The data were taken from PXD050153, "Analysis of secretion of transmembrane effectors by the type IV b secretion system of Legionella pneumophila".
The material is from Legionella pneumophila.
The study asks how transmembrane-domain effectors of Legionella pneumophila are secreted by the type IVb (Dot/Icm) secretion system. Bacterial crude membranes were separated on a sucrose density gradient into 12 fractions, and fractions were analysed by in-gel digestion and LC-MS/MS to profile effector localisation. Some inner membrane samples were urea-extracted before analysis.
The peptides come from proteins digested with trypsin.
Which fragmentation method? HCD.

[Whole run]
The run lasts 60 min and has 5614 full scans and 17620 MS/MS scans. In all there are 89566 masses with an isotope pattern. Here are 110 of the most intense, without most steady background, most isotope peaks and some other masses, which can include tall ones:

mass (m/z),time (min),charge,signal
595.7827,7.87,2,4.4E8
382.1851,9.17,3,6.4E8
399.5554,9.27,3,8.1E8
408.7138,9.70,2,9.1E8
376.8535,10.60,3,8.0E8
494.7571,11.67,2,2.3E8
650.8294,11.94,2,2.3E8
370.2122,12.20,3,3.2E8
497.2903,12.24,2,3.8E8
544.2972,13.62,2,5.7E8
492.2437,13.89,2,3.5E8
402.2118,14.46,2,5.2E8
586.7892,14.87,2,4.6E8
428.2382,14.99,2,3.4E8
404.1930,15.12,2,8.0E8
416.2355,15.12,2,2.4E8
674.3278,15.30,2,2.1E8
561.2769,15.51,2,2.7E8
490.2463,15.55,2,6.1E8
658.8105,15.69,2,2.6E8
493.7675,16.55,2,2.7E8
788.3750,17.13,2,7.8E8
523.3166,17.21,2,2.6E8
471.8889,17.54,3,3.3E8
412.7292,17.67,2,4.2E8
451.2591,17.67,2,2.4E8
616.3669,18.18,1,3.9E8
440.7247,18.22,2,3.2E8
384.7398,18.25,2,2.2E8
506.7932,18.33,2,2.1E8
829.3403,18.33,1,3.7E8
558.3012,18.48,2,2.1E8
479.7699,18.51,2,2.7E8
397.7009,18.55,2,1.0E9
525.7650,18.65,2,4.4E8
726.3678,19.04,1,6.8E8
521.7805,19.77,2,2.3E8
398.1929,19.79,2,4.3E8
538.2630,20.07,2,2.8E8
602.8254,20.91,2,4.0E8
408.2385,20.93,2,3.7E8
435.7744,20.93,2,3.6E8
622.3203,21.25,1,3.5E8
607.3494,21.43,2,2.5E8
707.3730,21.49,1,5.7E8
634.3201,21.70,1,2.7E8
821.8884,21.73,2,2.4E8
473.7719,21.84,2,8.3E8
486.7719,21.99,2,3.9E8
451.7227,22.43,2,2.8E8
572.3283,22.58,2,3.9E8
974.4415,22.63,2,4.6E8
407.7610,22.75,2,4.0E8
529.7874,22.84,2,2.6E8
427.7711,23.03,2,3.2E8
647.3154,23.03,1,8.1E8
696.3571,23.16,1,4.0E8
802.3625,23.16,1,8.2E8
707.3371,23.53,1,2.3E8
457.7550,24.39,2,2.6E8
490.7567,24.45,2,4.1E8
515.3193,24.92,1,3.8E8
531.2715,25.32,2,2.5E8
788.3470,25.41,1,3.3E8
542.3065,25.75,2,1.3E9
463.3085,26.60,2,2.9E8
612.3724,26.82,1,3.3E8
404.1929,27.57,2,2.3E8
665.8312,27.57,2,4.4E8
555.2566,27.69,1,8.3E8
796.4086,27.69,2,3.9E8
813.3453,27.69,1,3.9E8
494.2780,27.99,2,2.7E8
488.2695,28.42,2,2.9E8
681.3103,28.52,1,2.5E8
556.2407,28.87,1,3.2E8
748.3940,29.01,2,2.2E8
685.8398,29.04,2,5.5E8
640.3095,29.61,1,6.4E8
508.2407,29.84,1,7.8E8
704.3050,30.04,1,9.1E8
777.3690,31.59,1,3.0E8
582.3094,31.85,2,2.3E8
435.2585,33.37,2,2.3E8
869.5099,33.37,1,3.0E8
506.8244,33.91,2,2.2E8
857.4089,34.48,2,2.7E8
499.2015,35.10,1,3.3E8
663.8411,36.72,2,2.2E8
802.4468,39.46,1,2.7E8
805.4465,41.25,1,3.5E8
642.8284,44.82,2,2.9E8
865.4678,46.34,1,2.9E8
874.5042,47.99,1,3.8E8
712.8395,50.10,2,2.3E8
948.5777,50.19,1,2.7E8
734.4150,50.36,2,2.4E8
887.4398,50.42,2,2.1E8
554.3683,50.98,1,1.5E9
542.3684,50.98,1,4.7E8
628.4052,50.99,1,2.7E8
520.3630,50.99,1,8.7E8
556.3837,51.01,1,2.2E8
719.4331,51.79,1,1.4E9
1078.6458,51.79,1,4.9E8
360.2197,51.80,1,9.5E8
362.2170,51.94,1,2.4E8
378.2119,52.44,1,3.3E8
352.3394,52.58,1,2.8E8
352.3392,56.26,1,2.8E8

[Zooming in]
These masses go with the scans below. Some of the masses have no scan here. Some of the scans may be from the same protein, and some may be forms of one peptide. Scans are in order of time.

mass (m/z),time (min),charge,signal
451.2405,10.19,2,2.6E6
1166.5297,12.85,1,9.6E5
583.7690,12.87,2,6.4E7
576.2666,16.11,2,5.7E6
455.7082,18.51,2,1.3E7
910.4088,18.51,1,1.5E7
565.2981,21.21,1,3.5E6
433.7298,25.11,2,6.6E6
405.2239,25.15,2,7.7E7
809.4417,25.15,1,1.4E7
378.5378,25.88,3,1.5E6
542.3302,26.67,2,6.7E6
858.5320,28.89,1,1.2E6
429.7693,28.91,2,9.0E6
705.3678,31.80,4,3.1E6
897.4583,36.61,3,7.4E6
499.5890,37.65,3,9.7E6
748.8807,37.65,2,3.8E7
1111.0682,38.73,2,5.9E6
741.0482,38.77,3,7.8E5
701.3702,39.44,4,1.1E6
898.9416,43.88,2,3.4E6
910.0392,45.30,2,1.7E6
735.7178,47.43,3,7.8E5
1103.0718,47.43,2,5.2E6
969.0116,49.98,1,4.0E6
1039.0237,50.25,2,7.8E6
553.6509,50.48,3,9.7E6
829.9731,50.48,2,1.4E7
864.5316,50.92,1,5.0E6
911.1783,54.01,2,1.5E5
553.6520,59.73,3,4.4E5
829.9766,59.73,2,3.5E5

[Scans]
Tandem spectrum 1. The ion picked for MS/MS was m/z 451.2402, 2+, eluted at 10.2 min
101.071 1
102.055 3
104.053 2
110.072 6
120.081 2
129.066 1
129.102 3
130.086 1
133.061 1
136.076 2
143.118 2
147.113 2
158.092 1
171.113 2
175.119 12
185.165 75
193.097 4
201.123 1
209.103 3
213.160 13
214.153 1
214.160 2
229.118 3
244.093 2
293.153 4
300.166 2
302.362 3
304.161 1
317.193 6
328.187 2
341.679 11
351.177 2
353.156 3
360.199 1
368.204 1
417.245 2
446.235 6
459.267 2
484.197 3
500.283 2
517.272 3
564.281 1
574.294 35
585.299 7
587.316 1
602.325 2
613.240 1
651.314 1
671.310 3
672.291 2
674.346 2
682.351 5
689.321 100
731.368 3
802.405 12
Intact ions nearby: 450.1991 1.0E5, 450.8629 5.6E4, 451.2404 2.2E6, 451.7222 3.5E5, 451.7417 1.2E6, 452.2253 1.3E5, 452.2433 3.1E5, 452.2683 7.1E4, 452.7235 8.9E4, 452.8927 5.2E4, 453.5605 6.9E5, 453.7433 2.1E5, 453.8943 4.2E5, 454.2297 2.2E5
Ion assignments: 175.119: y1, 317.193: y3, 446.235: y4, 517.272: y5, 574.294: y6, 689.321: y7, 802.405: y8, 213.160: b2, 328.187: b3, 158.092: y1-17, 300.166: y3-17, 671.310: y7-18, 672.291: y7-17, 185.165: a2, 101.071: internal GA-28, 129.066: internal GA, 201.123: internal ID-28, 229.118: internal ID, 244.093: internal DGA, 102.055: E immonium
Candidates, best first:
1) VIDGAEAAR (0.99)
Protein: Acetyltransferase component of pyruvate dehydrogenase complex (aceF, Q5ZVD7)

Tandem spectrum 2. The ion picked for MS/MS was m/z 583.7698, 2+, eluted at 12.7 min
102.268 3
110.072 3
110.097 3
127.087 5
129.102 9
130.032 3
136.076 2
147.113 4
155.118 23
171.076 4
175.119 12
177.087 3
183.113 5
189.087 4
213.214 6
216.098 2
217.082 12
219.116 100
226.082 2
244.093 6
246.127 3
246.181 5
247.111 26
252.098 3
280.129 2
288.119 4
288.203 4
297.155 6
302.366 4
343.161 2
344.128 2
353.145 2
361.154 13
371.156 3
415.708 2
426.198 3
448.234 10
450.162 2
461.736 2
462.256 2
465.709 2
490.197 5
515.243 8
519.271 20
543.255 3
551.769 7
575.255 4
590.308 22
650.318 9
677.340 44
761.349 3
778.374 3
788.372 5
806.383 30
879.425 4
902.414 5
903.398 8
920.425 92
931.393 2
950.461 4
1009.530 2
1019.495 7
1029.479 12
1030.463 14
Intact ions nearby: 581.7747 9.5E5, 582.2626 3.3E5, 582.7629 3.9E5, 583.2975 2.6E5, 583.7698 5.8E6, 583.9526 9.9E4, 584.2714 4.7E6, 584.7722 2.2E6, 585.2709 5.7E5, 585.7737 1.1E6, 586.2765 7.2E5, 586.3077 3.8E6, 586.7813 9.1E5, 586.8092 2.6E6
Ion assignments: 175.119: y1, 288.203: y2, 448.234: y3, 519.271: y4, 590.308: y5, 677.340: y6, 806.383: y7, 920.425: y8, 1019.495: y9, 247.111: b2, 361.154: b3, 490.197: b4, 788.372: y7-18, 902.414: y8-18, 903.398: y8-17, 183.113: b2-64, 297.155: b3-64, 344.128: b3-17, 426.198: b4-64, 219.116: a2, 551.769: prec-64(2+), 575.255: prec-17(2+), 189.087: internal ES-28, 216.098: internal NE-28, 217.082: internal ES, 226.082: internal NE-18, 244.093: internal NE, 288.119: internal ESA, 343.161: internal VNE
Candidates, best first:
1) M[Oxidation]VNESAAC[Carbamidomethyl]IR (0.99)
Protein: enoyl-CoA hydratase (JBJ86_02880, A0AAN5PHH2)

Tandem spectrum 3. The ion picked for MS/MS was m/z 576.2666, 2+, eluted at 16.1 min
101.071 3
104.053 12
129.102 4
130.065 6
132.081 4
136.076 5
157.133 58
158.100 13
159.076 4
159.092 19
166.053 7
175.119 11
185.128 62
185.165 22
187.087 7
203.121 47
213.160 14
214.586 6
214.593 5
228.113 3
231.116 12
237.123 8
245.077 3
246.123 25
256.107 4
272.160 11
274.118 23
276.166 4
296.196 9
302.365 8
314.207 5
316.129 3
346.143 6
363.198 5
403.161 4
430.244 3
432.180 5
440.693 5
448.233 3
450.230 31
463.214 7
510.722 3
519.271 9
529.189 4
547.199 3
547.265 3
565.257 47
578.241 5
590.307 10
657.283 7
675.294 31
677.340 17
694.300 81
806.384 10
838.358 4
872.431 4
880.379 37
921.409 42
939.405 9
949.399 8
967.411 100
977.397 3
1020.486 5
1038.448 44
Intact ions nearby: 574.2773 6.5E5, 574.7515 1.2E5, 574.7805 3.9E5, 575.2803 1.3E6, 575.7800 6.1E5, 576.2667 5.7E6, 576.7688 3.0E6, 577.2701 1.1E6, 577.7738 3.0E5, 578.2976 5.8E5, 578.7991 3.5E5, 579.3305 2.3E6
Relative to scan 2, this peptide measures about 15.01 Da lighter. The peaks in common include scan 2's y1, y3, y4, y5, y6 and y7. Shifted by that mass: scan 2's b3 to 346.143.
Ion assignments: 175.119: y1, 448.233: y3, 519.271: y4, 590.307: y5, 677.340: y6, 806.384: y7, 921.409: y8, 1020.486: y9, 231.116: b2, 346.143: b3, 977.397: b9, 203.121: a2, 104.053: M immonium
Candidates, best first:
1) MVN[Deamidated]ESAAC[Carbamidomethyl]IR (0.90)
Protein: enoyl-CoA hydratase (JBJ86_02880, A0AAN5PHH2)

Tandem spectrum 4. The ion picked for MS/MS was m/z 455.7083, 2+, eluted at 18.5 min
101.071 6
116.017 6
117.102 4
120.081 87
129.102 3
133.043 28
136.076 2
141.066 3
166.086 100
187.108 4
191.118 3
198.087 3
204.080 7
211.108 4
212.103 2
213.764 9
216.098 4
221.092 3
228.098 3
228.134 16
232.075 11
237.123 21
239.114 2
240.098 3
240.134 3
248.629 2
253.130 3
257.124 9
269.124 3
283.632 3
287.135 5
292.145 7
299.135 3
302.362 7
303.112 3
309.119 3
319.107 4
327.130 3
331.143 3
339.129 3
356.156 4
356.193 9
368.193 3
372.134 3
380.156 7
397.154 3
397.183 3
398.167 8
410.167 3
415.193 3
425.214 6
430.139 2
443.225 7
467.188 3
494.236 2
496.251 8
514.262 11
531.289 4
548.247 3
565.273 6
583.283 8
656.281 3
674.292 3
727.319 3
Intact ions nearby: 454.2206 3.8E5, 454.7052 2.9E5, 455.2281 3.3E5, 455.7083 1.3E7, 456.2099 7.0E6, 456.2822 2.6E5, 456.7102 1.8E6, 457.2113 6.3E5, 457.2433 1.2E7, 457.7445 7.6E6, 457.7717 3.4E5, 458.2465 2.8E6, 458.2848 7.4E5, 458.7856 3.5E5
Ion assignments: 166.086: y1, 237.123: y2, 397.154: y3, 228.134: b2, 356.193: b3, 443.225: b4, 514.262: b5, 674.292: b6, 211.108: b2-17, 425.214: b4-18, 496.251: b5-18, 656.281: b6-18, 727.319: b7-18, 198.087: internal QS-18, 204.080: internal AC[Carbamidomethyl]-28, 216.098: internal QS, 232.075: internal AC[Carbamidomethyl], 257.124: internal QQ, 269.124: internal QSA-18, 287.135: internal QSA, 303.112: internal AC[Carbamidomethyl]A, 319.107: internal SAC[Carbamidomethyl], 415.193: internal QQSA, 101.071: Q immonium, 120.081: F immonium, 133.043: C(cam) immonium
Candidates, best first:
1) VQQSAC[Carbamidomethyl]AF (0.99)
Protein: enoyl-CoA hydratase (JBJ86_02880, A0AAN5PHH2)

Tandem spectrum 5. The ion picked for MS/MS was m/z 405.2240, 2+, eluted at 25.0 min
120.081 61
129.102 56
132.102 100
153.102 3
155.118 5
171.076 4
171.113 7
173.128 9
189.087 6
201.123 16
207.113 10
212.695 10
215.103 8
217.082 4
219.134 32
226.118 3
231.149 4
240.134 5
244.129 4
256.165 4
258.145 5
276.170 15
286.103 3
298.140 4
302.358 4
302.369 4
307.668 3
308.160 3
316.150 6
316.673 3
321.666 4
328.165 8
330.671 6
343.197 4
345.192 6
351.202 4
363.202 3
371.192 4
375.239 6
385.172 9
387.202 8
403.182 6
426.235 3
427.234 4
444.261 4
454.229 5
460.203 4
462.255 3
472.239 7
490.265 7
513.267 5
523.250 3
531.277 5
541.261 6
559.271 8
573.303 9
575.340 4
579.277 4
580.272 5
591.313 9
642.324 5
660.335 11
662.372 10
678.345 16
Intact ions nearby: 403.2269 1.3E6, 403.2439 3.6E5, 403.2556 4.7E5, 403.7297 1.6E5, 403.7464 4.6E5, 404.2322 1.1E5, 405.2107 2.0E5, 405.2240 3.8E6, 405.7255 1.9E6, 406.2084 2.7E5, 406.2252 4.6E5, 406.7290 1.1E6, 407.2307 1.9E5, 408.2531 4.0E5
Ion assignments: 132.102: y1, 219.134: y2, 662.372: y6, 276.170: b2, 375.239: b3, 490.265: b4, 591.313: b5, 678.345: b6, 201.123: y2-18, 573.303: b5-18, 660.335: b6-18, 330.671: b6-18(2+), 171.076: internal TS-18, 189.087: internal TS, 215.103: internal VD, 217.082: internal DT, 298.140: internal VDT-18, 316.150: internal VDT, 343.197: internal KVD, 403.182: internal VDTS, 120.081: F immonium
Candidates, best first:
1) FKVDTSL (0.99)
Protein: enoyl-CoA hydratase (JBJ86_02880, A0AAN5PHH2)

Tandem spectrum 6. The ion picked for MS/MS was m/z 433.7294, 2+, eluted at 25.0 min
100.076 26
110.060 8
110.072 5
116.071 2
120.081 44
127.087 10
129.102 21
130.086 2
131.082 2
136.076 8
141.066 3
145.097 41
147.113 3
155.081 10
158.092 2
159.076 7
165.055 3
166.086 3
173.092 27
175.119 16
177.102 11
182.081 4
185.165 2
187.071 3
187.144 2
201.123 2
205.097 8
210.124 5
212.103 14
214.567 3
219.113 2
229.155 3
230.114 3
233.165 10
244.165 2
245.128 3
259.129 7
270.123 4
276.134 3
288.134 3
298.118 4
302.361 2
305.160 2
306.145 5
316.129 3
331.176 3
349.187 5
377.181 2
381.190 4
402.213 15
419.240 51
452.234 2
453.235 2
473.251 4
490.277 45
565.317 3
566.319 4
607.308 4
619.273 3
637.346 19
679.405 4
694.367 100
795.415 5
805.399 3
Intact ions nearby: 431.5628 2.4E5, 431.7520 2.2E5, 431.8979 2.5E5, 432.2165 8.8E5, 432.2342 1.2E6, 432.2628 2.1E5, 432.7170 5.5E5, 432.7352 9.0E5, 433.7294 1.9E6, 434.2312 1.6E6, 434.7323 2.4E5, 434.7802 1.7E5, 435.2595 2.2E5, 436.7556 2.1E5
Ion assignments: 175.119: y1, 419.240: y3, 490.277: y4, 637.346: y5, 694.367: y6, 795.415: y7, 173.092: b2, 230.114: b3, 377.181: b4, 158.092: y1-17, 305.160: y2-17, 402.213: y3-17, 473.251: y4-17, 155.081: b2-18, 212.103: b3-18, 145.097: a2, 349.187: a4, 131.082: internal TG-28, 141.066: internal TG-18, 159.076: internal TG, 177.102: internal GF-28, 205.097: internal GF, 219.113: internal FA, 245.128: internal PF, 276.134: internal GFA, 288.134: internal TGF-18, 306.145: internal TGF, 120.081: F immonium
Candidates, best first:
1) ATGFAPFR (0.99)
Protein: enoyl-CoA hydratase (JBJ86_02880, A0AAN5PHH2)

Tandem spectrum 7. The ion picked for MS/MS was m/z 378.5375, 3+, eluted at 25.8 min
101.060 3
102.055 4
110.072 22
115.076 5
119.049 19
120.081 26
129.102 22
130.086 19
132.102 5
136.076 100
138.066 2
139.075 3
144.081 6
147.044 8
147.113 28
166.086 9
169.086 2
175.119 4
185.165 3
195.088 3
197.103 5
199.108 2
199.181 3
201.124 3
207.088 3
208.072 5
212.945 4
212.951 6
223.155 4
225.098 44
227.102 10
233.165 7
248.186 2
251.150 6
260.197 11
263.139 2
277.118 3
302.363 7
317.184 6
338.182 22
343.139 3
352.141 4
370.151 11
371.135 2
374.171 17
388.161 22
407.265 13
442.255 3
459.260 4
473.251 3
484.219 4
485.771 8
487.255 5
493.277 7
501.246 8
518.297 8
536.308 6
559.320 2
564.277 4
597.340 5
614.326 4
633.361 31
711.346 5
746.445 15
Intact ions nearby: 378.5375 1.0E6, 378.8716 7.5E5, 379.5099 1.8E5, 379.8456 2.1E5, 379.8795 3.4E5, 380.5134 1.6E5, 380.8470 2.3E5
Ion assignments: 147.113: y1, 260.197: y2, 407.265: y3, 536.308: y4, 633.361: y5, 317.184: y5(2+), 746.445: y6, 442.255: y7(2+), 485.771: y8(2+), 388.161: b3, 501.246: b4, 129.102: y1-18, 130.086: y1-17, 518.297: y4-18, 370.151: b3-18, 473.251: a4, 197.103: internal SH-28, 199.108: internal PE-28, 207.088: internal SH-18, 223.155: internal HL-28, 225.098: internal SH, 227.102: internal PE, 251.150: internal HL, 277.118: internal EF, 338.182: internal SHL, 374.171: internal PEF, 487.255: internal LPEF, 102.055: E immonium, 110.072: H immonium, 120.081: F immonium, 136.076: Y immonium
Candidates, best first:
1) YSHLPEFIK (0.99)
Protein: CvpA family protein (JBJ86_01945, A0AAN5PHC4)

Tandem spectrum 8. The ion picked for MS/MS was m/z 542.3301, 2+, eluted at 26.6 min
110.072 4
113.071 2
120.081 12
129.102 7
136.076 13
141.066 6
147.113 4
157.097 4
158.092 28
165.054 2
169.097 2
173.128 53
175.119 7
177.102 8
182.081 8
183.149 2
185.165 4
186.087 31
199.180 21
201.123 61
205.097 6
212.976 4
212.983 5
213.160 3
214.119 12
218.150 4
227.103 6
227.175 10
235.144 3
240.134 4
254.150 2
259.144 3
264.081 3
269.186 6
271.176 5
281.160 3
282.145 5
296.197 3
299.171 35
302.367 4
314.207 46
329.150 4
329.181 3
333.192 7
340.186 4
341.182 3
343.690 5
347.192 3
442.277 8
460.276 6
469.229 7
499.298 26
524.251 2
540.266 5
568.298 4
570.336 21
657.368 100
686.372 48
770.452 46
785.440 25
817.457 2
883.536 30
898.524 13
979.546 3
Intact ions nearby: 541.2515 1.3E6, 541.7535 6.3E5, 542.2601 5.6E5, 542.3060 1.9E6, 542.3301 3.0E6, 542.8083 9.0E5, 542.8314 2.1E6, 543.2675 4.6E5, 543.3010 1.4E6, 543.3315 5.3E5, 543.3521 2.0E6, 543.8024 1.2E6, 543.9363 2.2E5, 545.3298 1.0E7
Ion assignments: 175.119: y1, 442.277: y4, 499.298: y5, 570.336: y6, 657.368: y7, 770.452: y8, 883.536: y9, 201.123: b2, 314.207: b3, 158.092: y1-17, 296.197: b3-18, 173.128: a2, 169.097: internal PA, 199.180: internal IL-28, 227.175: internal IL, 329.181: internal ISAG
Candidates, best first:
1) SILISAGPAVR (0.99)
Protein: Acetyltransferase component of pyruvate dehydrogenase complex (aceF, Q5ZVD7)
Looks chimeric with: NAIVPELEAK, 2+, precursor 542.31. Ions: 147.113: y1, 186.087: b2, 218.150: y2, 299.171: b3, 347.192: y3, 460.276: y4, 686.372: y6, 785.440: y7, 898.524: y8

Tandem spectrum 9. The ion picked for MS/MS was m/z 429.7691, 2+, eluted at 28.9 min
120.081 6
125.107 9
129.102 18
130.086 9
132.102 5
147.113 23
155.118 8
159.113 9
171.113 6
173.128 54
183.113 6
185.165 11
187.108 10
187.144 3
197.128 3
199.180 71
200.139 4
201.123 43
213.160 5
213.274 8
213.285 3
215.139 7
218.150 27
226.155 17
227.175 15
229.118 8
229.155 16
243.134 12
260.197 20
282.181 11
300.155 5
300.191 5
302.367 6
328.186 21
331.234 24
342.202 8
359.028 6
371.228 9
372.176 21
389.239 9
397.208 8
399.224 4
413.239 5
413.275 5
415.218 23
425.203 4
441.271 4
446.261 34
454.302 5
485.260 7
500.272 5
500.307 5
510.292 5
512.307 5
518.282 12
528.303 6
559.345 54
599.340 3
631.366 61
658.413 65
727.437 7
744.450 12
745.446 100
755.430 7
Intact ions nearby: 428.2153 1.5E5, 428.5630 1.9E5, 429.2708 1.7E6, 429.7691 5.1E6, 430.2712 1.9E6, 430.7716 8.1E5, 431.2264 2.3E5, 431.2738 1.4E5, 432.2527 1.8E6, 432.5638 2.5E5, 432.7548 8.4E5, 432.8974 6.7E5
Ion assignments: 147.113: y1, 218.150: y2, 331.234: y3, 446.261: y4, 559.345: y5, 658.413: y6, 745.446: y7, 201.123: b2, 300.191: b3, 413.275: b4, 528.303: b5, 129.102: y1-18, 130.086: y1-17, 200.139: y2-18, 727.437: y7-18, 183.113: b2-18, 282.181: b3-18, 510.292: b5-18, 173.128: a2, 500.307: a5, 159.113: internal SV-28, 185.165: internal VI-28, 187.108: internal SV, 213.160: internal VI, 229.118: internal ID, 300.155: internal DIA, 328.186: internal VID, 342.202: internal IDI, 413.239: internal IDIA, 415.218: internal SVID, 441.271: internal VIDI
Candidates, best first:
1) LSVIDIAK (0.99)
Protein: Acetyltransferase component of pyruvate dehydrogenase complex (aceF, Q5ZVD7)

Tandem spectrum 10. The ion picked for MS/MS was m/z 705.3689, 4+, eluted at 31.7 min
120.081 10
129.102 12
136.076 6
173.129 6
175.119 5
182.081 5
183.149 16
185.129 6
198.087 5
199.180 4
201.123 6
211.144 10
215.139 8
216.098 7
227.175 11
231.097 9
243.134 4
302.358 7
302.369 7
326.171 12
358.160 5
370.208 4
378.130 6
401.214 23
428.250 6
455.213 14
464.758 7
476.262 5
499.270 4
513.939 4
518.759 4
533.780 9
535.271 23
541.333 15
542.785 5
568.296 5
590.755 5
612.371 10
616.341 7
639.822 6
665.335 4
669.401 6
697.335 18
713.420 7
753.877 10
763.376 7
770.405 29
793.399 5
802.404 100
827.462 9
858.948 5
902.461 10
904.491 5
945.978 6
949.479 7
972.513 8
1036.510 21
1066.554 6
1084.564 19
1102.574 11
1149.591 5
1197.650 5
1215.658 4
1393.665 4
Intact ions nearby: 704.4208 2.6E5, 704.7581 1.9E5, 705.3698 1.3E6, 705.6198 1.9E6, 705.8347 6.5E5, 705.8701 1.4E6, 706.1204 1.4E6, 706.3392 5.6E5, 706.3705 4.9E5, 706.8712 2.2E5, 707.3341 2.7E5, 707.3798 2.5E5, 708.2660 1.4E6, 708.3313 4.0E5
Ion assignments: 175.119: y1, 401.214: y3, 616.341: y5, 763.376: y6, 949.479: y8, 1036.510: y9, 518.759: y9(2+), 1149.591: y10, 639.822: y11(2+), 1393.665: y12, 697.335: y12(2+), 753.877: y13(2+), 802.404: y14(2+), 535.271: y14(3+), 858.948: y15(2+), 902.461: y16(2+), 945.978: y17(2+), 428.250: b4, 541.333: b5, 612.371: b6, 713.420: b7, 827.462: b8, 464.758: b9(2+), 1102.574: b11, 1215.658: b12, 972.513: y9-64, 665.335: y12-64(2+), 770.405: y14-64(2+), 793.399: y14-18(2+), 499.270: b10-18(2+), 1084.564: b11-18, 542.785: b11-18(2+), 1197.650: b12-18, 173.129: internal SI-28, 183.149: internal IP-28, 185.129: internal AI, 198.087: internal TN-18, 199.180: internal II-28, 201.123: internal SI, 211.144: internal IP, 215.139: internal EI-28, 216.098: internal TN, 227.175: internal II, 243.134: internal EI, 326.171: internal PLD, 358.160: internal LDE, 455.213: internal PLDE, 568.296: internal PLDEI
Candidates, best first:
1) KDAIIATNTSSIPLDEISSVM[Oxidation]SKPER (0.99)
Protein: enoyl-CoA hydratase (JBJ86_02880, A0AAN5PHH2)

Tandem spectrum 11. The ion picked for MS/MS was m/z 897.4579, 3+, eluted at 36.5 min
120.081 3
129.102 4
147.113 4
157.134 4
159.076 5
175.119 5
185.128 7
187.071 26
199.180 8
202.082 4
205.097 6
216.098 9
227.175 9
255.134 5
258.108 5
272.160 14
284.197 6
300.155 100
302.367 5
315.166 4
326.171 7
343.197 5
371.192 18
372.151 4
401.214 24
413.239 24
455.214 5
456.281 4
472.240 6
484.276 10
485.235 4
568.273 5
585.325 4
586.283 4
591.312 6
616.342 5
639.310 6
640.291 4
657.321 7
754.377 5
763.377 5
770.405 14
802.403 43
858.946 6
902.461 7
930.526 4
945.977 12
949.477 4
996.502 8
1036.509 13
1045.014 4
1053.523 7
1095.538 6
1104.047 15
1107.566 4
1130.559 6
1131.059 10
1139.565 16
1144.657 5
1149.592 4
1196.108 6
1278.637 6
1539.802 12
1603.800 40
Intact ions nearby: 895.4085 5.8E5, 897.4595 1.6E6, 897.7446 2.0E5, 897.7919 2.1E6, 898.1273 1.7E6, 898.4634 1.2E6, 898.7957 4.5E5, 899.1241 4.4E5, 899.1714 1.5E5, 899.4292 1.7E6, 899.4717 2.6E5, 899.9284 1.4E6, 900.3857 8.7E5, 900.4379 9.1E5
Against scan 10, the neutral mass is about 128.09 Da lighter. The peaks in common include that scan's y6, y8, y9, y10, y14(2+), y15(2+), y16(2+) and y17(2+). Moved by the same mass: scan 10's b4 to 300.155 (b3 here), b5 to 413.239 (b4 here), b6 to 484.276 (b5 here), b7 to 585.325 (b6 here).
Ion assignments: 175.119: y1, 401.214: y3, 616.342: y5, 763.377: y6, 949.477: y8, 1036.509: y9, 1149.592: y10, 1278.637: y11, 1603.800: y14, 802.403: y14(2+), 858.946: y15(2+), 902.461: y16(2+), 945.977: y17(2+), 996.502: y18(2+), 1053.523: y19(2+), 1104.047: y20(2+), 1139.565: y21(2+), 1196.108: y22(2+), 187.071: b2, 300.155: b3, 413.239: b4, 484.276: b5, 585.325: b6, 1539.802: y14-64, 770.405: y14-64(2+), 1045.014: y19-17(2+), 1095.538: y20-17(2+), 1107.566: y21-64(2+), 1130.559: y21-18(2+), 1131.059: y21-17(2+), 159.076: a2, 272.160: a3, 456.281: a5, 157.134: internal AI-28, 185.128: internal AI, 199.180: internal II-28, 216.098: internal TN, 227.175: internal II, 326.171: internal PLD, 455.214: internal PLDE
Candidates, best first:
1) DAIIATNTSSIPLDEISSVM[Oxidation]SKPER (0.99)
Protein: enoyl-CoA hydratase (JBJ86_02880, A0AAN5PHH2)

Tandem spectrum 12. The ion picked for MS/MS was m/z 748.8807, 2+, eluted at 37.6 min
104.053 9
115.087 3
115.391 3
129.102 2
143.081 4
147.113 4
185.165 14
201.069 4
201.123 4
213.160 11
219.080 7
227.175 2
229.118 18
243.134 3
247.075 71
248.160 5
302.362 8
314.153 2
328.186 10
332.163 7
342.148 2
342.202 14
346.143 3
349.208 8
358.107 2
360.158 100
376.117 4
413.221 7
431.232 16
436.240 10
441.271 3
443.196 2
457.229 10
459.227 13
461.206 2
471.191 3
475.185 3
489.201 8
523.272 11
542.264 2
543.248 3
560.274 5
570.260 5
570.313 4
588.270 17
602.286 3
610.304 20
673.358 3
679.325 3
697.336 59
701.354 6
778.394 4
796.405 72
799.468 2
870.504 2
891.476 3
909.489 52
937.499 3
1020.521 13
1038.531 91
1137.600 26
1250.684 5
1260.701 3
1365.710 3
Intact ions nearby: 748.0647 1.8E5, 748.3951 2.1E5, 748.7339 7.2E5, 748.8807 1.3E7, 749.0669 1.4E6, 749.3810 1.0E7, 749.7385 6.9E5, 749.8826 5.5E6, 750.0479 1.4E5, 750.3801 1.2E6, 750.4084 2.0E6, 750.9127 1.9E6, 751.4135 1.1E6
Ion assignments: 147.113: y1, 248.160: y2, 349.208: y3, 436.240: y4, 523.272: y5, 610.304: y6, 697.336: y7, 796.405: y8, 909.489: y9, 1038.531: y10, 1137.600: y11, 1250.684: y12, 1365.710: y13, 247.075: b2, 360.158: b3, 459.227: b4, 588.270: b5, 701.354: b6, 129.102: y1-18, 679.325: y7-18, 778.394: y8-18, 891.476: y9-18, 1020.521: y10-18, 342.148: b3-18, 570.260: b5-18, 219.080: a2, 332.163: a3, 431.232: a4, 560.274: a5, 673.358: a6, 185.165: internal LV-28, 201.123: internal DL-28, 213.160: internal LV, 229.118: internal DL, 243.134: internal EI, 328.186: internal DLV, 342.202: internal LVE, 441.271: internal VEIV, 457.229: internal DLVE, 104.053: M immonium
Candidates, best first:
1) MDLVEIVSSSSTTK (0.99)
Protein: enoyl-CoA hydratase (JBJ86_02880, A0AAN5PHH2)

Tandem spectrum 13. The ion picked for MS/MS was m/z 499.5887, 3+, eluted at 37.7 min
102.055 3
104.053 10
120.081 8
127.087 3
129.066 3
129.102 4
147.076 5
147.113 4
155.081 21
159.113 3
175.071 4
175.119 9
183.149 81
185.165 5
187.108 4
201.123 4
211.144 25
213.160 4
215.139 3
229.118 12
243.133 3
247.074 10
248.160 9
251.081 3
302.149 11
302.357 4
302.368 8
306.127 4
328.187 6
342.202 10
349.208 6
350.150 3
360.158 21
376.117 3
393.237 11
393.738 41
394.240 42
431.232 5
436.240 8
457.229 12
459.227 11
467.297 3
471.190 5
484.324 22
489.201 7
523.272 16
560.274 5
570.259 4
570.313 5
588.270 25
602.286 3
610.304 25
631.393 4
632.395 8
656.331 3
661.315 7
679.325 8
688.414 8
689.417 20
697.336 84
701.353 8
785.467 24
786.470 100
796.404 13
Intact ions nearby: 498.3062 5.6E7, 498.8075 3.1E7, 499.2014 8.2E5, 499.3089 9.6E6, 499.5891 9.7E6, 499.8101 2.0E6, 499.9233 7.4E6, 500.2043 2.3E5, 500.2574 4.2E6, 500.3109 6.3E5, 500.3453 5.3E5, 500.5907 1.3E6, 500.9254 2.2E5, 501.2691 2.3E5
Same neutral mass as scan 12, in a different charge state and at about the same time. The peaks in common include that scan's y1, y2, y3, y4, y5, y6, y7 and y8.
Ion assignments: 147.113: y1, 248.160: y2, 349.208: y3, 436.240: y4, 523.272: y5, 610.304: y6, 697.336: y7, 796.404: y8, 247.074: b2, 360.158: b3, 459.227: b4, 588.270: b5, 701.353: b6, 129.102: y1-18, 679.325: y7-18, 570.259: b5-18, 431.232: a4, 560.274: a5, 328.187: internal DLV, 342.202: internal LVE, 457.229: internal DLVE, 102.055: E immonium, 104.053: M immonium
Candidates, best first:
1) MDLVEIVSSSSTTK (0.99)
Protein: enoyl-CoA hydratase (JBJ86_02880, A0AAN5PHH2)

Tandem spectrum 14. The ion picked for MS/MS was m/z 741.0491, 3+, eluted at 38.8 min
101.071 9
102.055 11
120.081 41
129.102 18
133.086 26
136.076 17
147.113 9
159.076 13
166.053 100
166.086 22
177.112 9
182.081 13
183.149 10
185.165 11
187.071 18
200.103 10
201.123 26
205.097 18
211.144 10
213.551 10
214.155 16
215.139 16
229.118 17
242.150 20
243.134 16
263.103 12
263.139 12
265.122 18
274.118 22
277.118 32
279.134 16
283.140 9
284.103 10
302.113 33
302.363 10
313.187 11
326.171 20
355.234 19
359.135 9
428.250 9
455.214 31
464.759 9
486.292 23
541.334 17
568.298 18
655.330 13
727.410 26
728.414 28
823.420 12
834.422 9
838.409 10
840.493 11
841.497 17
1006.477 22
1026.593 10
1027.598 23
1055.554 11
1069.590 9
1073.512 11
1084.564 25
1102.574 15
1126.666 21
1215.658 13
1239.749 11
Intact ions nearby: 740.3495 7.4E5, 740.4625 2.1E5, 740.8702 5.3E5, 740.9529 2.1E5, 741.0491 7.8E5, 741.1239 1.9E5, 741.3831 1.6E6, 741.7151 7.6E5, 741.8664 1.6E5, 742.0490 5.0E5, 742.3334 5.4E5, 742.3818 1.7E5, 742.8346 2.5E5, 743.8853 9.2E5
Compared with scan 10, this peptide measures about 597.32 Da lighter. Shared peaks include that scan's b4, b5, b9(2+), b11 and b12. Shifted by that mass: that scan's y6 to 166.053 (y1 here).
Ion assignments: 166.053: y1, 265.122: y2, 1006.477: y9, 428.250: b4, 541.334: b5, 464.759: b9(2+), 1102.574: b11, 1215.658: b12, 201.123: y2-64, 1084.564: b11-18, 326.171: internal PLD, 455.214: internal PLDE, 568.298: internal PLDEI, 655.330: internal PLDEIS, 102.055: E immonium
Candidates, best first:
1) KDAIIATNTSSIPLDEISSVM[Oxidation] (0.90)
Protein: enoyl-CoA hydratase (JBJ86_02880, A0AAN5PHH2)

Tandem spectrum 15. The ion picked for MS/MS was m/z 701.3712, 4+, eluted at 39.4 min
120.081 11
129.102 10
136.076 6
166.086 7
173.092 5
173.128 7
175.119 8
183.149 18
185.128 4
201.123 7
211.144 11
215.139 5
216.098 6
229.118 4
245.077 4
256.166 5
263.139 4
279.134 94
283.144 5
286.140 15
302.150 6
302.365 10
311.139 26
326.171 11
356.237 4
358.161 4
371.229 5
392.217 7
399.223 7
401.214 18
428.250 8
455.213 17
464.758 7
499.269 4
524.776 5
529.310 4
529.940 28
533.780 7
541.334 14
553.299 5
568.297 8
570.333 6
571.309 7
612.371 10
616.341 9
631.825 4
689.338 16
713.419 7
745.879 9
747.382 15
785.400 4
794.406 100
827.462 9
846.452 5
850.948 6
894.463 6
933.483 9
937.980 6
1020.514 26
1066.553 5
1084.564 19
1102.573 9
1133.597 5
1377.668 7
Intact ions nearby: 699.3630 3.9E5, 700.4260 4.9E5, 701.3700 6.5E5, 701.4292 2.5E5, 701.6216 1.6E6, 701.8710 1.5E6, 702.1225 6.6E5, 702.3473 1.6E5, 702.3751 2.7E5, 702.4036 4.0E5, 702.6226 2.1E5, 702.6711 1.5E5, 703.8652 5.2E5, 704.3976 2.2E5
Relative to scan 10, this peptide measures about 15.99 Da lighter. Shared peaks include that scan's b6, b7, b8, b9(2+), b11, y1, y3 and y5. Shifted by that mass, divided by the ion's charge: scan 10's y6 to 747.382, y8 to 933.483, y9 to 1020.514, y10 to 1133.597, y11(2+) to 631.825.
Ion assignments: 175.119: y1, 401.214: y3, 529.310: y4, 616.341: y5, 747.382: y6, 846.452: y7, 933.483: y8, 1020.514: y9, 1133.597: y10, 631.825: y11(2+), 1377.668: y12, 689.338: y12(2+), 745.879: y13(2+), 794.406: y14(2+), 529.940: y14(3+), 850.948: y15(2+), 894.463: y16(2+), 937.980: y17(2+), 428.250: b4, 541.334: b5, 612.371: b6, 713.419: b7, 827.462: b8, 464.758: b9(2+), 1102.573: b11, 785.400: y14-18(2+), 499.269: b10-18(2+), 1084.564: b11-18, 173.092: internal AT, 173.128: internal SI-28, 183.149: internal IP-28, 185.128: internal AI, 201.123: internal SI, 211.144: internal IP, 216.098: internal TN, 229.118: internal LD, 245.077: internal DE, 326.171: internal PLD, 358.161: internal LDE, 455.213: internal PLDE, 568.297: internal PLDEI
Candidates, best first:
1) KDAIIATNTSSIPLDEISSVMSKPER (0.99)
Protein: enoyl-CoA hydratase (JBJ86_02880, A0AAN5PHH2)

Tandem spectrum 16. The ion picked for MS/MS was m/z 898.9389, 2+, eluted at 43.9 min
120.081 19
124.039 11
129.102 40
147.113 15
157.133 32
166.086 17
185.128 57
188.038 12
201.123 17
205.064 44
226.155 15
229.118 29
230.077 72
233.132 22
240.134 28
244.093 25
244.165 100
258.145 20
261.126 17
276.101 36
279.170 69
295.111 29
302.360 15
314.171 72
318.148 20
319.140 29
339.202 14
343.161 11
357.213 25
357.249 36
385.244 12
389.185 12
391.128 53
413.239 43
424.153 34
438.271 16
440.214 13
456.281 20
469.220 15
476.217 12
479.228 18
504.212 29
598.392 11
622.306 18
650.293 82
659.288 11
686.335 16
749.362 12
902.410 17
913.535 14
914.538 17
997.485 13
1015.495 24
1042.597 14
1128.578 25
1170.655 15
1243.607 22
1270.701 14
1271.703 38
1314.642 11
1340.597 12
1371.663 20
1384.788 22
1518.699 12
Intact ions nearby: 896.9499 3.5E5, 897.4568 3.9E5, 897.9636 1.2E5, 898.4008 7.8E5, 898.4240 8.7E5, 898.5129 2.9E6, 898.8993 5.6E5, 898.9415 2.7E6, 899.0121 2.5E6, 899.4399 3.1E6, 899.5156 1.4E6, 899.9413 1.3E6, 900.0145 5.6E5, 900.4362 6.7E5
Ion assignments: 166.086: y1, 279.170: y2, 258.145: b2, 357.213: b3, 456.281: b4, 902.410: b8, 1015.495: b9, 1128.578: b10, 1243.607: b11, 622.306: b11(2+), 1314.642: b12, 1371.663: b13, 686.335: b13(2+), 1518.699: b14, 240.134: b2-18, 339.202: b3-18, 438.271: b4-18, 997.485: b9-18, 244.093: internal DAG, 276.101: internal AGM[Oxidation], 318.148: internal GM[Oxidation]I, 389.185: internal AGM[Oxidation]I, 391.128: internal DAGM[Oxidation], 413.239: internal LLDA, 120.081: F immonium
Candidates, best first:
1) EKVVEDSDLLDAGM[Oxidation]IF (0.99)
Protein: enoyl-CoA hydratase (JBJ86_02880, A0AAN5PHH2)

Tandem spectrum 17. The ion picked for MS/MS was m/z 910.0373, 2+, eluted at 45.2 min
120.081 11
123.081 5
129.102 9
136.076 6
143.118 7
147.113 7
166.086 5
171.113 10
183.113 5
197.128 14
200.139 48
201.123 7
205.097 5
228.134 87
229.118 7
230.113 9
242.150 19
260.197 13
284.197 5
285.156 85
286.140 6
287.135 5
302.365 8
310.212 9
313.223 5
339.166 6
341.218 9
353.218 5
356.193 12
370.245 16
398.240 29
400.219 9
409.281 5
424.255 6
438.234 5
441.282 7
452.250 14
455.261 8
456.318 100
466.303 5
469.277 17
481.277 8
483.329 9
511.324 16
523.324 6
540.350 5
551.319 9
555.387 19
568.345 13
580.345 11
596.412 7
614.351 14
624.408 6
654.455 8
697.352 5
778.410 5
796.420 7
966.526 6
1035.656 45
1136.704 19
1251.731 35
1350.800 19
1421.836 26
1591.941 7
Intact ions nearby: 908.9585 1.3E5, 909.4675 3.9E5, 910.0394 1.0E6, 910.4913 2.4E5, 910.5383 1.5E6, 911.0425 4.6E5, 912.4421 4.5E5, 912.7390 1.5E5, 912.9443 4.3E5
Ion assignments: 147.113: y1, 260.197: y2, 456.318: y4, 555.387: y5, 654.455: y6, 1035.656: y10, 1136.704: y11, 1251.731: y12, 1350.800: y13, 1421.836: y14, 1591.941: y16, 228.134: b2, 285.156: b3, 398.240: b4, 469.277: b5, 568.345: b6, 129.102: y1-18, 452.250: b5-17, 551.319: b6-17, 200.139: a2, 370.245: a4, 441.282: a5, 540.350: a6, 143.118: internal IG-28, 171.113: internal IG, 197.128: internal VP, 242.150: internal GIA, 284.197: internal IGI, 286.140: internal AVD, 310.212: internal PVI, 341.218: internal GIAV, 409.281: internal LVVP, 481.277: internal PNGLV, 580.345: internal PNGLVV
Candidates, best first:
1) NIGIAVDTPNGLVVPVIK (0.99)
Protein: Acetyltransferase component of pyruvate dehydrogenase complex (aceF, Q5ZVD7)

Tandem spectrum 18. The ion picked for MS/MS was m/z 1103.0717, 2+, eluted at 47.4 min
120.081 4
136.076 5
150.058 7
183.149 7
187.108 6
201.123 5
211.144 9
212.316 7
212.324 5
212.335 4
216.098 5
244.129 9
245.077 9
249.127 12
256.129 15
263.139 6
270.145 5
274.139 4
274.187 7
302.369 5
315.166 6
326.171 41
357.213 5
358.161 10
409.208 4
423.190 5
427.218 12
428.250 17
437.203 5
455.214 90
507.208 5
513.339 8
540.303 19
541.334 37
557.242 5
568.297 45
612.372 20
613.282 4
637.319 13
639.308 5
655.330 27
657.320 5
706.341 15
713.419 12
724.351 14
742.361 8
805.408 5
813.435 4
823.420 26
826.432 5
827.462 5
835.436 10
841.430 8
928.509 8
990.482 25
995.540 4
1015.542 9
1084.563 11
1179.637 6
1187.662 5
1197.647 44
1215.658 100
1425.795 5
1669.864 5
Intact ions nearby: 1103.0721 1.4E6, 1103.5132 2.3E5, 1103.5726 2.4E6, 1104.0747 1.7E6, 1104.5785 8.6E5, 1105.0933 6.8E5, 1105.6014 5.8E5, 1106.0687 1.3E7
Relative to scan 14, the neutral mass is about 16.00 Da lighter. Shared peaks include that scan's b4, b5 and b12. Moved by the same mass: scan 14's y1 to 150.058, y2 to 249.127, y9 to 990.482.
Ion assignments: 150.058: y1, 249.127: y2, 423.190: y4, 990.482: y9, 244.129: b2, 315.166: b3, 428.250: b4, 541.334: b5, 612.372: b6, 713.419: b7, 827.462: b8, 928.509: b9, 1015.542: b10, 1215.658: b12, 1425.795: b14, 1669.864: b16, 835.436: b16(2+), 1084.563: b11-18, 1197.647: b12-18, 826.432: b16-18(2+), 513.339: a5, 1187.662: a12, 183.149: internal IP-28, 187.108: internal SV, 201.123: internal SI, 211.144: internal IP, 216.098: internal TN, 245.077: internal DE, 256.129: internal SSV-18, 274.139: internal SSV, 326.171: internal PLD, 358.161: internal LDE, 455.214: internal PLDE, 568.297: internal PLDEI, 655.330: internal PLDEIS
Candidates, best first:
1) KDAIIATNTSSIPLDEISSVM (0.99)
Protein: enoyl-CoA hydratase (JBJ86_02880, A0AAN5PHH2)

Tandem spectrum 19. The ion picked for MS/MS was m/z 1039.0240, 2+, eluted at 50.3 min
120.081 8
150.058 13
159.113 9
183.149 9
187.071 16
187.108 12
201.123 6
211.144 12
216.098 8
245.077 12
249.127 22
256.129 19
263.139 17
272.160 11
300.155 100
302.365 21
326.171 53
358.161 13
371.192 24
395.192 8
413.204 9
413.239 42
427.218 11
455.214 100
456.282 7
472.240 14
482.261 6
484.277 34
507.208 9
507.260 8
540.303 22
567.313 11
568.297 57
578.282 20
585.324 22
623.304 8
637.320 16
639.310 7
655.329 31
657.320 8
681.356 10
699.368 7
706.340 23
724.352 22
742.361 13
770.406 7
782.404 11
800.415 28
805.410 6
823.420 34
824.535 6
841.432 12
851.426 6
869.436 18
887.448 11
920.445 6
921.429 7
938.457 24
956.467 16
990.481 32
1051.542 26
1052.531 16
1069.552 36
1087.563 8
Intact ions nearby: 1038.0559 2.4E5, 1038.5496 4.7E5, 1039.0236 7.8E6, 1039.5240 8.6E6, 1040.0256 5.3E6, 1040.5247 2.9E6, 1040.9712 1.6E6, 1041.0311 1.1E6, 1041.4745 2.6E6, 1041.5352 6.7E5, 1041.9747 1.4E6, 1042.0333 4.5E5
Relative to scan 18, the neutral mass is about 128.10 Da lighter. Shared peaks include scan 18's y1, y2 and y9. Shifted by that mass: scan 18's b3 to 187.071 (b2 here), b4 to 300.155 (b3 here), b5 to 413.239 (b4 here), b6 to 484.277 (b5 here), b7 to 585.324 (b6 here).
Ion assignments: 150.058: y1, 249.127: y2, 990.481: y9, 187.071: b2, 300.155: b3, 413.239: b4, 484.277: b5, 585.324: b6, 699.368: b7, 800.415: b8, 887.448: b9, 1087.563: b11, 567.313: b6-18, 681.356: b7-18, 782.404: b8-18, 869.436: b9-18, 956.467: b10-18, 1069.552: b11-18, 272.160: a3, 456.282: a5, 326.171: internal PLD, 358.161: internal LDE, 455.214: internal PLDE, 568.297: internal PLDEI, 655.329: internal PLDEIS
Candidates, best first:
1) DAIIATNTSSIPLDEISSVM (0.99)
Protein: enoyl-CoA hydratase (JBJ86_02880, A0AAN5PHH2)

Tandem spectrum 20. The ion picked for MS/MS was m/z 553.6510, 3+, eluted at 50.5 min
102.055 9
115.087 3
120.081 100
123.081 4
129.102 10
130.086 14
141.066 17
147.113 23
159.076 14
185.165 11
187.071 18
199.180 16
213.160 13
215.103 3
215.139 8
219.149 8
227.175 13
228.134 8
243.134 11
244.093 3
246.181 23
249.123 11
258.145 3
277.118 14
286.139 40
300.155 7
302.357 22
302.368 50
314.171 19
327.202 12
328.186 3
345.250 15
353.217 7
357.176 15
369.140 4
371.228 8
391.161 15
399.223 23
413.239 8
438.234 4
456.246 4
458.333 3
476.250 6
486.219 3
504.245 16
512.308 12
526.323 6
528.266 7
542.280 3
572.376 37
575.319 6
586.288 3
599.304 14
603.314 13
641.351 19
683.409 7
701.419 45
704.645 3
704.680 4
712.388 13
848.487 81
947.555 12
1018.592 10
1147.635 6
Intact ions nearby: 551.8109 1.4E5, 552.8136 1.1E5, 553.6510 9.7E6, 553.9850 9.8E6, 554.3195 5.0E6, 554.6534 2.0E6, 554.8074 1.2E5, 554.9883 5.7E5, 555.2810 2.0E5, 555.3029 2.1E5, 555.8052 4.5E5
Ion assignments: 147.113: y1, 246.181: y2, 345.250: y3, 458.333: y4, 572.376: y5, 701.419: y6, 848.487: y7, 947.555: y8, 1018.592: y9, 1147.635: y10, 187.071: b2, 286.139: b3, 399.223: b4, 512.308: b5, 641.351: b6, 712.388: b7, 129.102: y1-18, 130.086: y1-17, 683.409: y6-18, 159.076: a2, 258.145: a3, 371.228: a4, 185.165: internal VI-28, 199.180: internal II-28, 213.160: internal VI, 215.103: internal DV, 215.139: internal IE-28, 227.175: internal II, 228.134: internal NL, 243.134: internal IE, 244.093: internal EN, 249.123: internal FE-28, 277.118: internal FE, 300.155: internal EAV, 314.171: internal IEA, 327.202: internal NLV, 328.186: internal DVI, 357.176: internal ENL, 391.161: internal FEN, 413.239: internal IEAV, 456.246: internal ENLV, 504.245: internal FENL, 102.055: E immonium, 120.081: F immonium
Candidates, best first:
1) ADVIIEAVFENLVVK (0.99)
Protein: enoyl-CoA hydratase (JBJ86_02880, A0AAN5PHH2)

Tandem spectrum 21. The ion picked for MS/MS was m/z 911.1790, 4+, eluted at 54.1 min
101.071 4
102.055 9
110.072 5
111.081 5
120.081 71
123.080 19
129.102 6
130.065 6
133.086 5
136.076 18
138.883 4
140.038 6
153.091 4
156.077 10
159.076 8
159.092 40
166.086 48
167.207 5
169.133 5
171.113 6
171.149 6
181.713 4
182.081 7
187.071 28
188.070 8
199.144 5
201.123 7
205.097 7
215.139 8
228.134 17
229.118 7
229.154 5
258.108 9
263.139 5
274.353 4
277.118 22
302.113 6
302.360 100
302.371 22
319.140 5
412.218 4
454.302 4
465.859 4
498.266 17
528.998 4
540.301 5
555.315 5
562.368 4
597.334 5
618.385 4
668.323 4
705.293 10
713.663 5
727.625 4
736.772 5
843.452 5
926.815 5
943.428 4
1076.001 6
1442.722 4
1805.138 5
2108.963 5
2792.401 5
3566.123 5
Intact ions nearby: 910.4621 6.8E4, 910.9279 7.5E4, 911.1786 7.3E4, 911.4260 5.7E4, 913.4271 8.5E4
Ion assignments: no assignments
Candidates, best first: none found

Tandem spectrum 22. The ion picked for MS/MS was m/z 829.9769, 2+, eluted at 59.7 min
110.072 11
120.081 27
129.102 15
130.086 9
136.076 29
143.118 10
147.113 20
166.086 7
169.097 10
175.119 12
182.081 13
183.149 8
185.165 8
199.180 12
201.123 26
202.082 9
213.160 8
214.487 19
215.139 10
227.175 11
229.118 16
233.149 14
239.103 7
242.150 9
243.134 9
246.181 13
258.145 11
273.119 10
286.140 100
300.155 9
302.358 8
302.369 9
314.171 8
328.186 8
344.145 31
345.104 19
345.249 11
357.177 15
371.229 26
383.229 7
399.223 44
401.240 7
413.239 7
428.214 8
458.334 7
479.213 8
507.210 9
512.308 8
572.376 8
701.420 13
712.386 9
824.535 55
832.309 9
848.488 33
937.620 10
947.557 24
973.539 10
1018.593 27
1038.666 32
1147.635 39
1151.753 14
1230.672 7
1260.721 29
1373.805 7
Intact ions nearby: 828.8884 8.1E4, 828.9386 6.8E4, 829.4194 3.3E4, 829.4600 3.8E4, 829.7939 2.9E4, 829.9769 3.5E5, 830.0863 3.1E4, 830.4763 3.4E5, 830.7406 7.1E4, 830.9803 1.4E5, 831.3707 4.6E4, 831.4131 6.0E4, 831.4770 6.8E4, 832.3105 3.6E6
Same neutral mass as scan 20, in a different charge state, but 9 min later. Recurring here: that scan's y3, y4, y5, y6, y7, y8, y9 and y10.
Ion assignments: 147.113: y1, 246.181: y2, 345.249: y3, 458.334: y4, 572.376: y5, 701.420: y6, 848.488: y7, 947.557: y8, 1018.593: y9, 1147.635: y10, 1260.721: y11, 1373.805: y12, 286.140: b3, 399.223: b4, 512.308: b5, 712.386: b7, 129.102: y1-18, 130.086: y1-17, 258.145: a3, 371.229: a4, 185.165: internal VI-28, 199.180: internal II-28, 213.160: internal VI, 215.139: internal IE-28, 227.175: internal II, 243.134: internal IE, 300.155: internal EAV, 314.171: internal IEA, 328.186: internal DVI, 357.177: internal ENL, 413.239: internal IEAV, 120.081: F immonium
Candidates, best first:
1) ADVIIEAVFENLVVK (0.90)
Protein: enoyl-CoA hydratase (JBJ86_02880, A0AAN5PHH2)

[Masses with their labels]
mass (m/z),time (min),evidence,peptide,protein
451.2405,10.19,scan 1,VIDGAEAAR,aceF
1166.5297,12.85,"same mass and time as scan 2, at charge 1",M[Oxidation]VNESAAC[Carbamidomethyl]IR,enoyl-CoA hydratase (A0AAN5PHH2)
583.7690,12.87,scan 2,M[Oxidation]VNESAAC[Carbamidomethyl]IR,enoyl-CoA hydratase (A0AAN5PHH2)
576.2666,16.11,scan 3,MVN[Deamidated]ESAAC[Carbamidomethyl]IR,enoyl-CoA hydratase (A0AAN5PHH2)
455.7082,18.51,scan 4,VQQSAC[Carbamidomethyl]AF,enoyl-CoA hydratase (A0AAN5PHH2)
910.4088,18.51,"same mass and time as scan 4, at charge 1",VQQSAC[Carbamidomethyl]AF,enoyl-CoA hydratase (A0AAN5PHH2)
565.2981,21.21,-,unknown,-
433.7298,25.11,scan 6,ATGFAPFR,enoyl-CoA hydratase (A0AAN5PHH2)
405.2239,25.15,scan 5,FKVDTSL,enoyl-CoA hydratase (A0AAN5PHH2)
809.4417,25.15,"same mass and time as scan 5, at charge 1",FKVDTSL,enoyl-CoA hydratase (A0AAN5PHH2)
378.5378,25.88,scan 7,YSHLPEFIK,CvpA family protein (A0AAN5PHC4)
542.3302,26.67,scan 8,SILISAGPAVR,aceF
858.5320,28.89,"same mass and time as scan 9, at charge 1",LSVIDIAK,aceF
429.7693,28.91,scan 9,LSVIDIAK,aceF
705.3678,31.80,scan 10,KDAIIATNTSSIPLDEISSVM[Oxidation]SKPER,enoyl-CoA hydratase (A0AAN5PHH2)
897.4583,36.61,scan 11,DAIIATNTSSIPLDEISSVM[Oxidation]SKPER,enoyl-CoA hydratase (A0AAN5PHH2)
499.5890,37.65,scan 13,MDLVEIVSSSSTTK,enoyl-CoA hydratase (A0AAN5PHH2)
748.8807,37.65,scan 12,MDLVEIVSSSSTTK,enoyl-CoA hydratase (A0AAN5PHH2)
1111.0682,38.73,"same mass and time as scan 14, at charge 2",KDAIIATNTSSIPLDEISSVM[Oxidation],enoyl-CoA hydratase (A0AAN5PHH2)
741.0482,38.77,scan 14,KDAIIATNTSSIPLDEISSVM[Oxidation],enoyl-CoA hydratase (A0AAN5PHH2)
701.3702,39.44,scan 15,KDAIIATNTSSIPLDEISSVMSKPER,enoyl-CoA hydratase (A0AAN5PHH2)
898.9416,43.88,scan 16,EKVVEDSDLLDAGM[Oxidation]IF,enoyl-CoA hydratase (A0AAN5PHH2)
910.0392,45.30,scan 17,NIGIAVDTPNGLVVPVIK,aceF
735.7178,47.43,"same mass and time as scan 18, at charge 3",KDAIIATNTSSIPLDEISSVM,enoyl-CoA hydratase (A0AAN5PHH2)
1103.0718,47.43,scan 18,KDAIIATNTSSIPLDEISSVM,enoyl-CoA hydratase (A0AAN5PHH2)
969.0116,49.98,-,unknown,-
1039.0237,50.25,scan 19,DAIIATNTSSIPLDEISSVM,enoyl-CoA hydratase (A0AAN5PHH2)
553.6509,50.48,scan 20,ADVIIEAVFENLVVK,enoyl-CoA hydratase (A0AAN5PHH2)
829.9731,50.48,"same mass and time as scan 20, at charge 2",ADVIIEAVFENLVVK,enoyl-CoA hydratase (A0AAN5PHH2)
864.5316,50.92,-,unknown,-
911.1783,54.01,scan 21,unknown,-
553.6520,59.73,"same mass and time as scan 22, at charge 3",ADVIIEAVFENLVVK,enoyl-CoA hydratase (A0AAN5PHH2)
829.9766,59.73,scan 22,ADVIIEAVFENLVVK,enoyl-CoA hydratase (A0AAN5PHH2)

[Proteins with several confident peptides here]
- Scans 1, 8, 9 and 17: 4 peptides of Acetyltransferase component of pyruvate dehydrogenase complex (aceF, Q5ZVD7). These scans cover residues 252-262, 415-432, 437-444 and 525-533 of its 550 residues.
- Scans 2, 3, 4, 5, 6, 10, 11, 12, 13, 14, 15, 16, 18, 19, 20 and 22: 11 peptides of enoyl-CoA hydratase (JBJ86_02880, A0AAN5PHH2). These scans cover residues 383-397, 410-435, 448-461, 463-470, 603-636 and 666-672 of its 672 residues.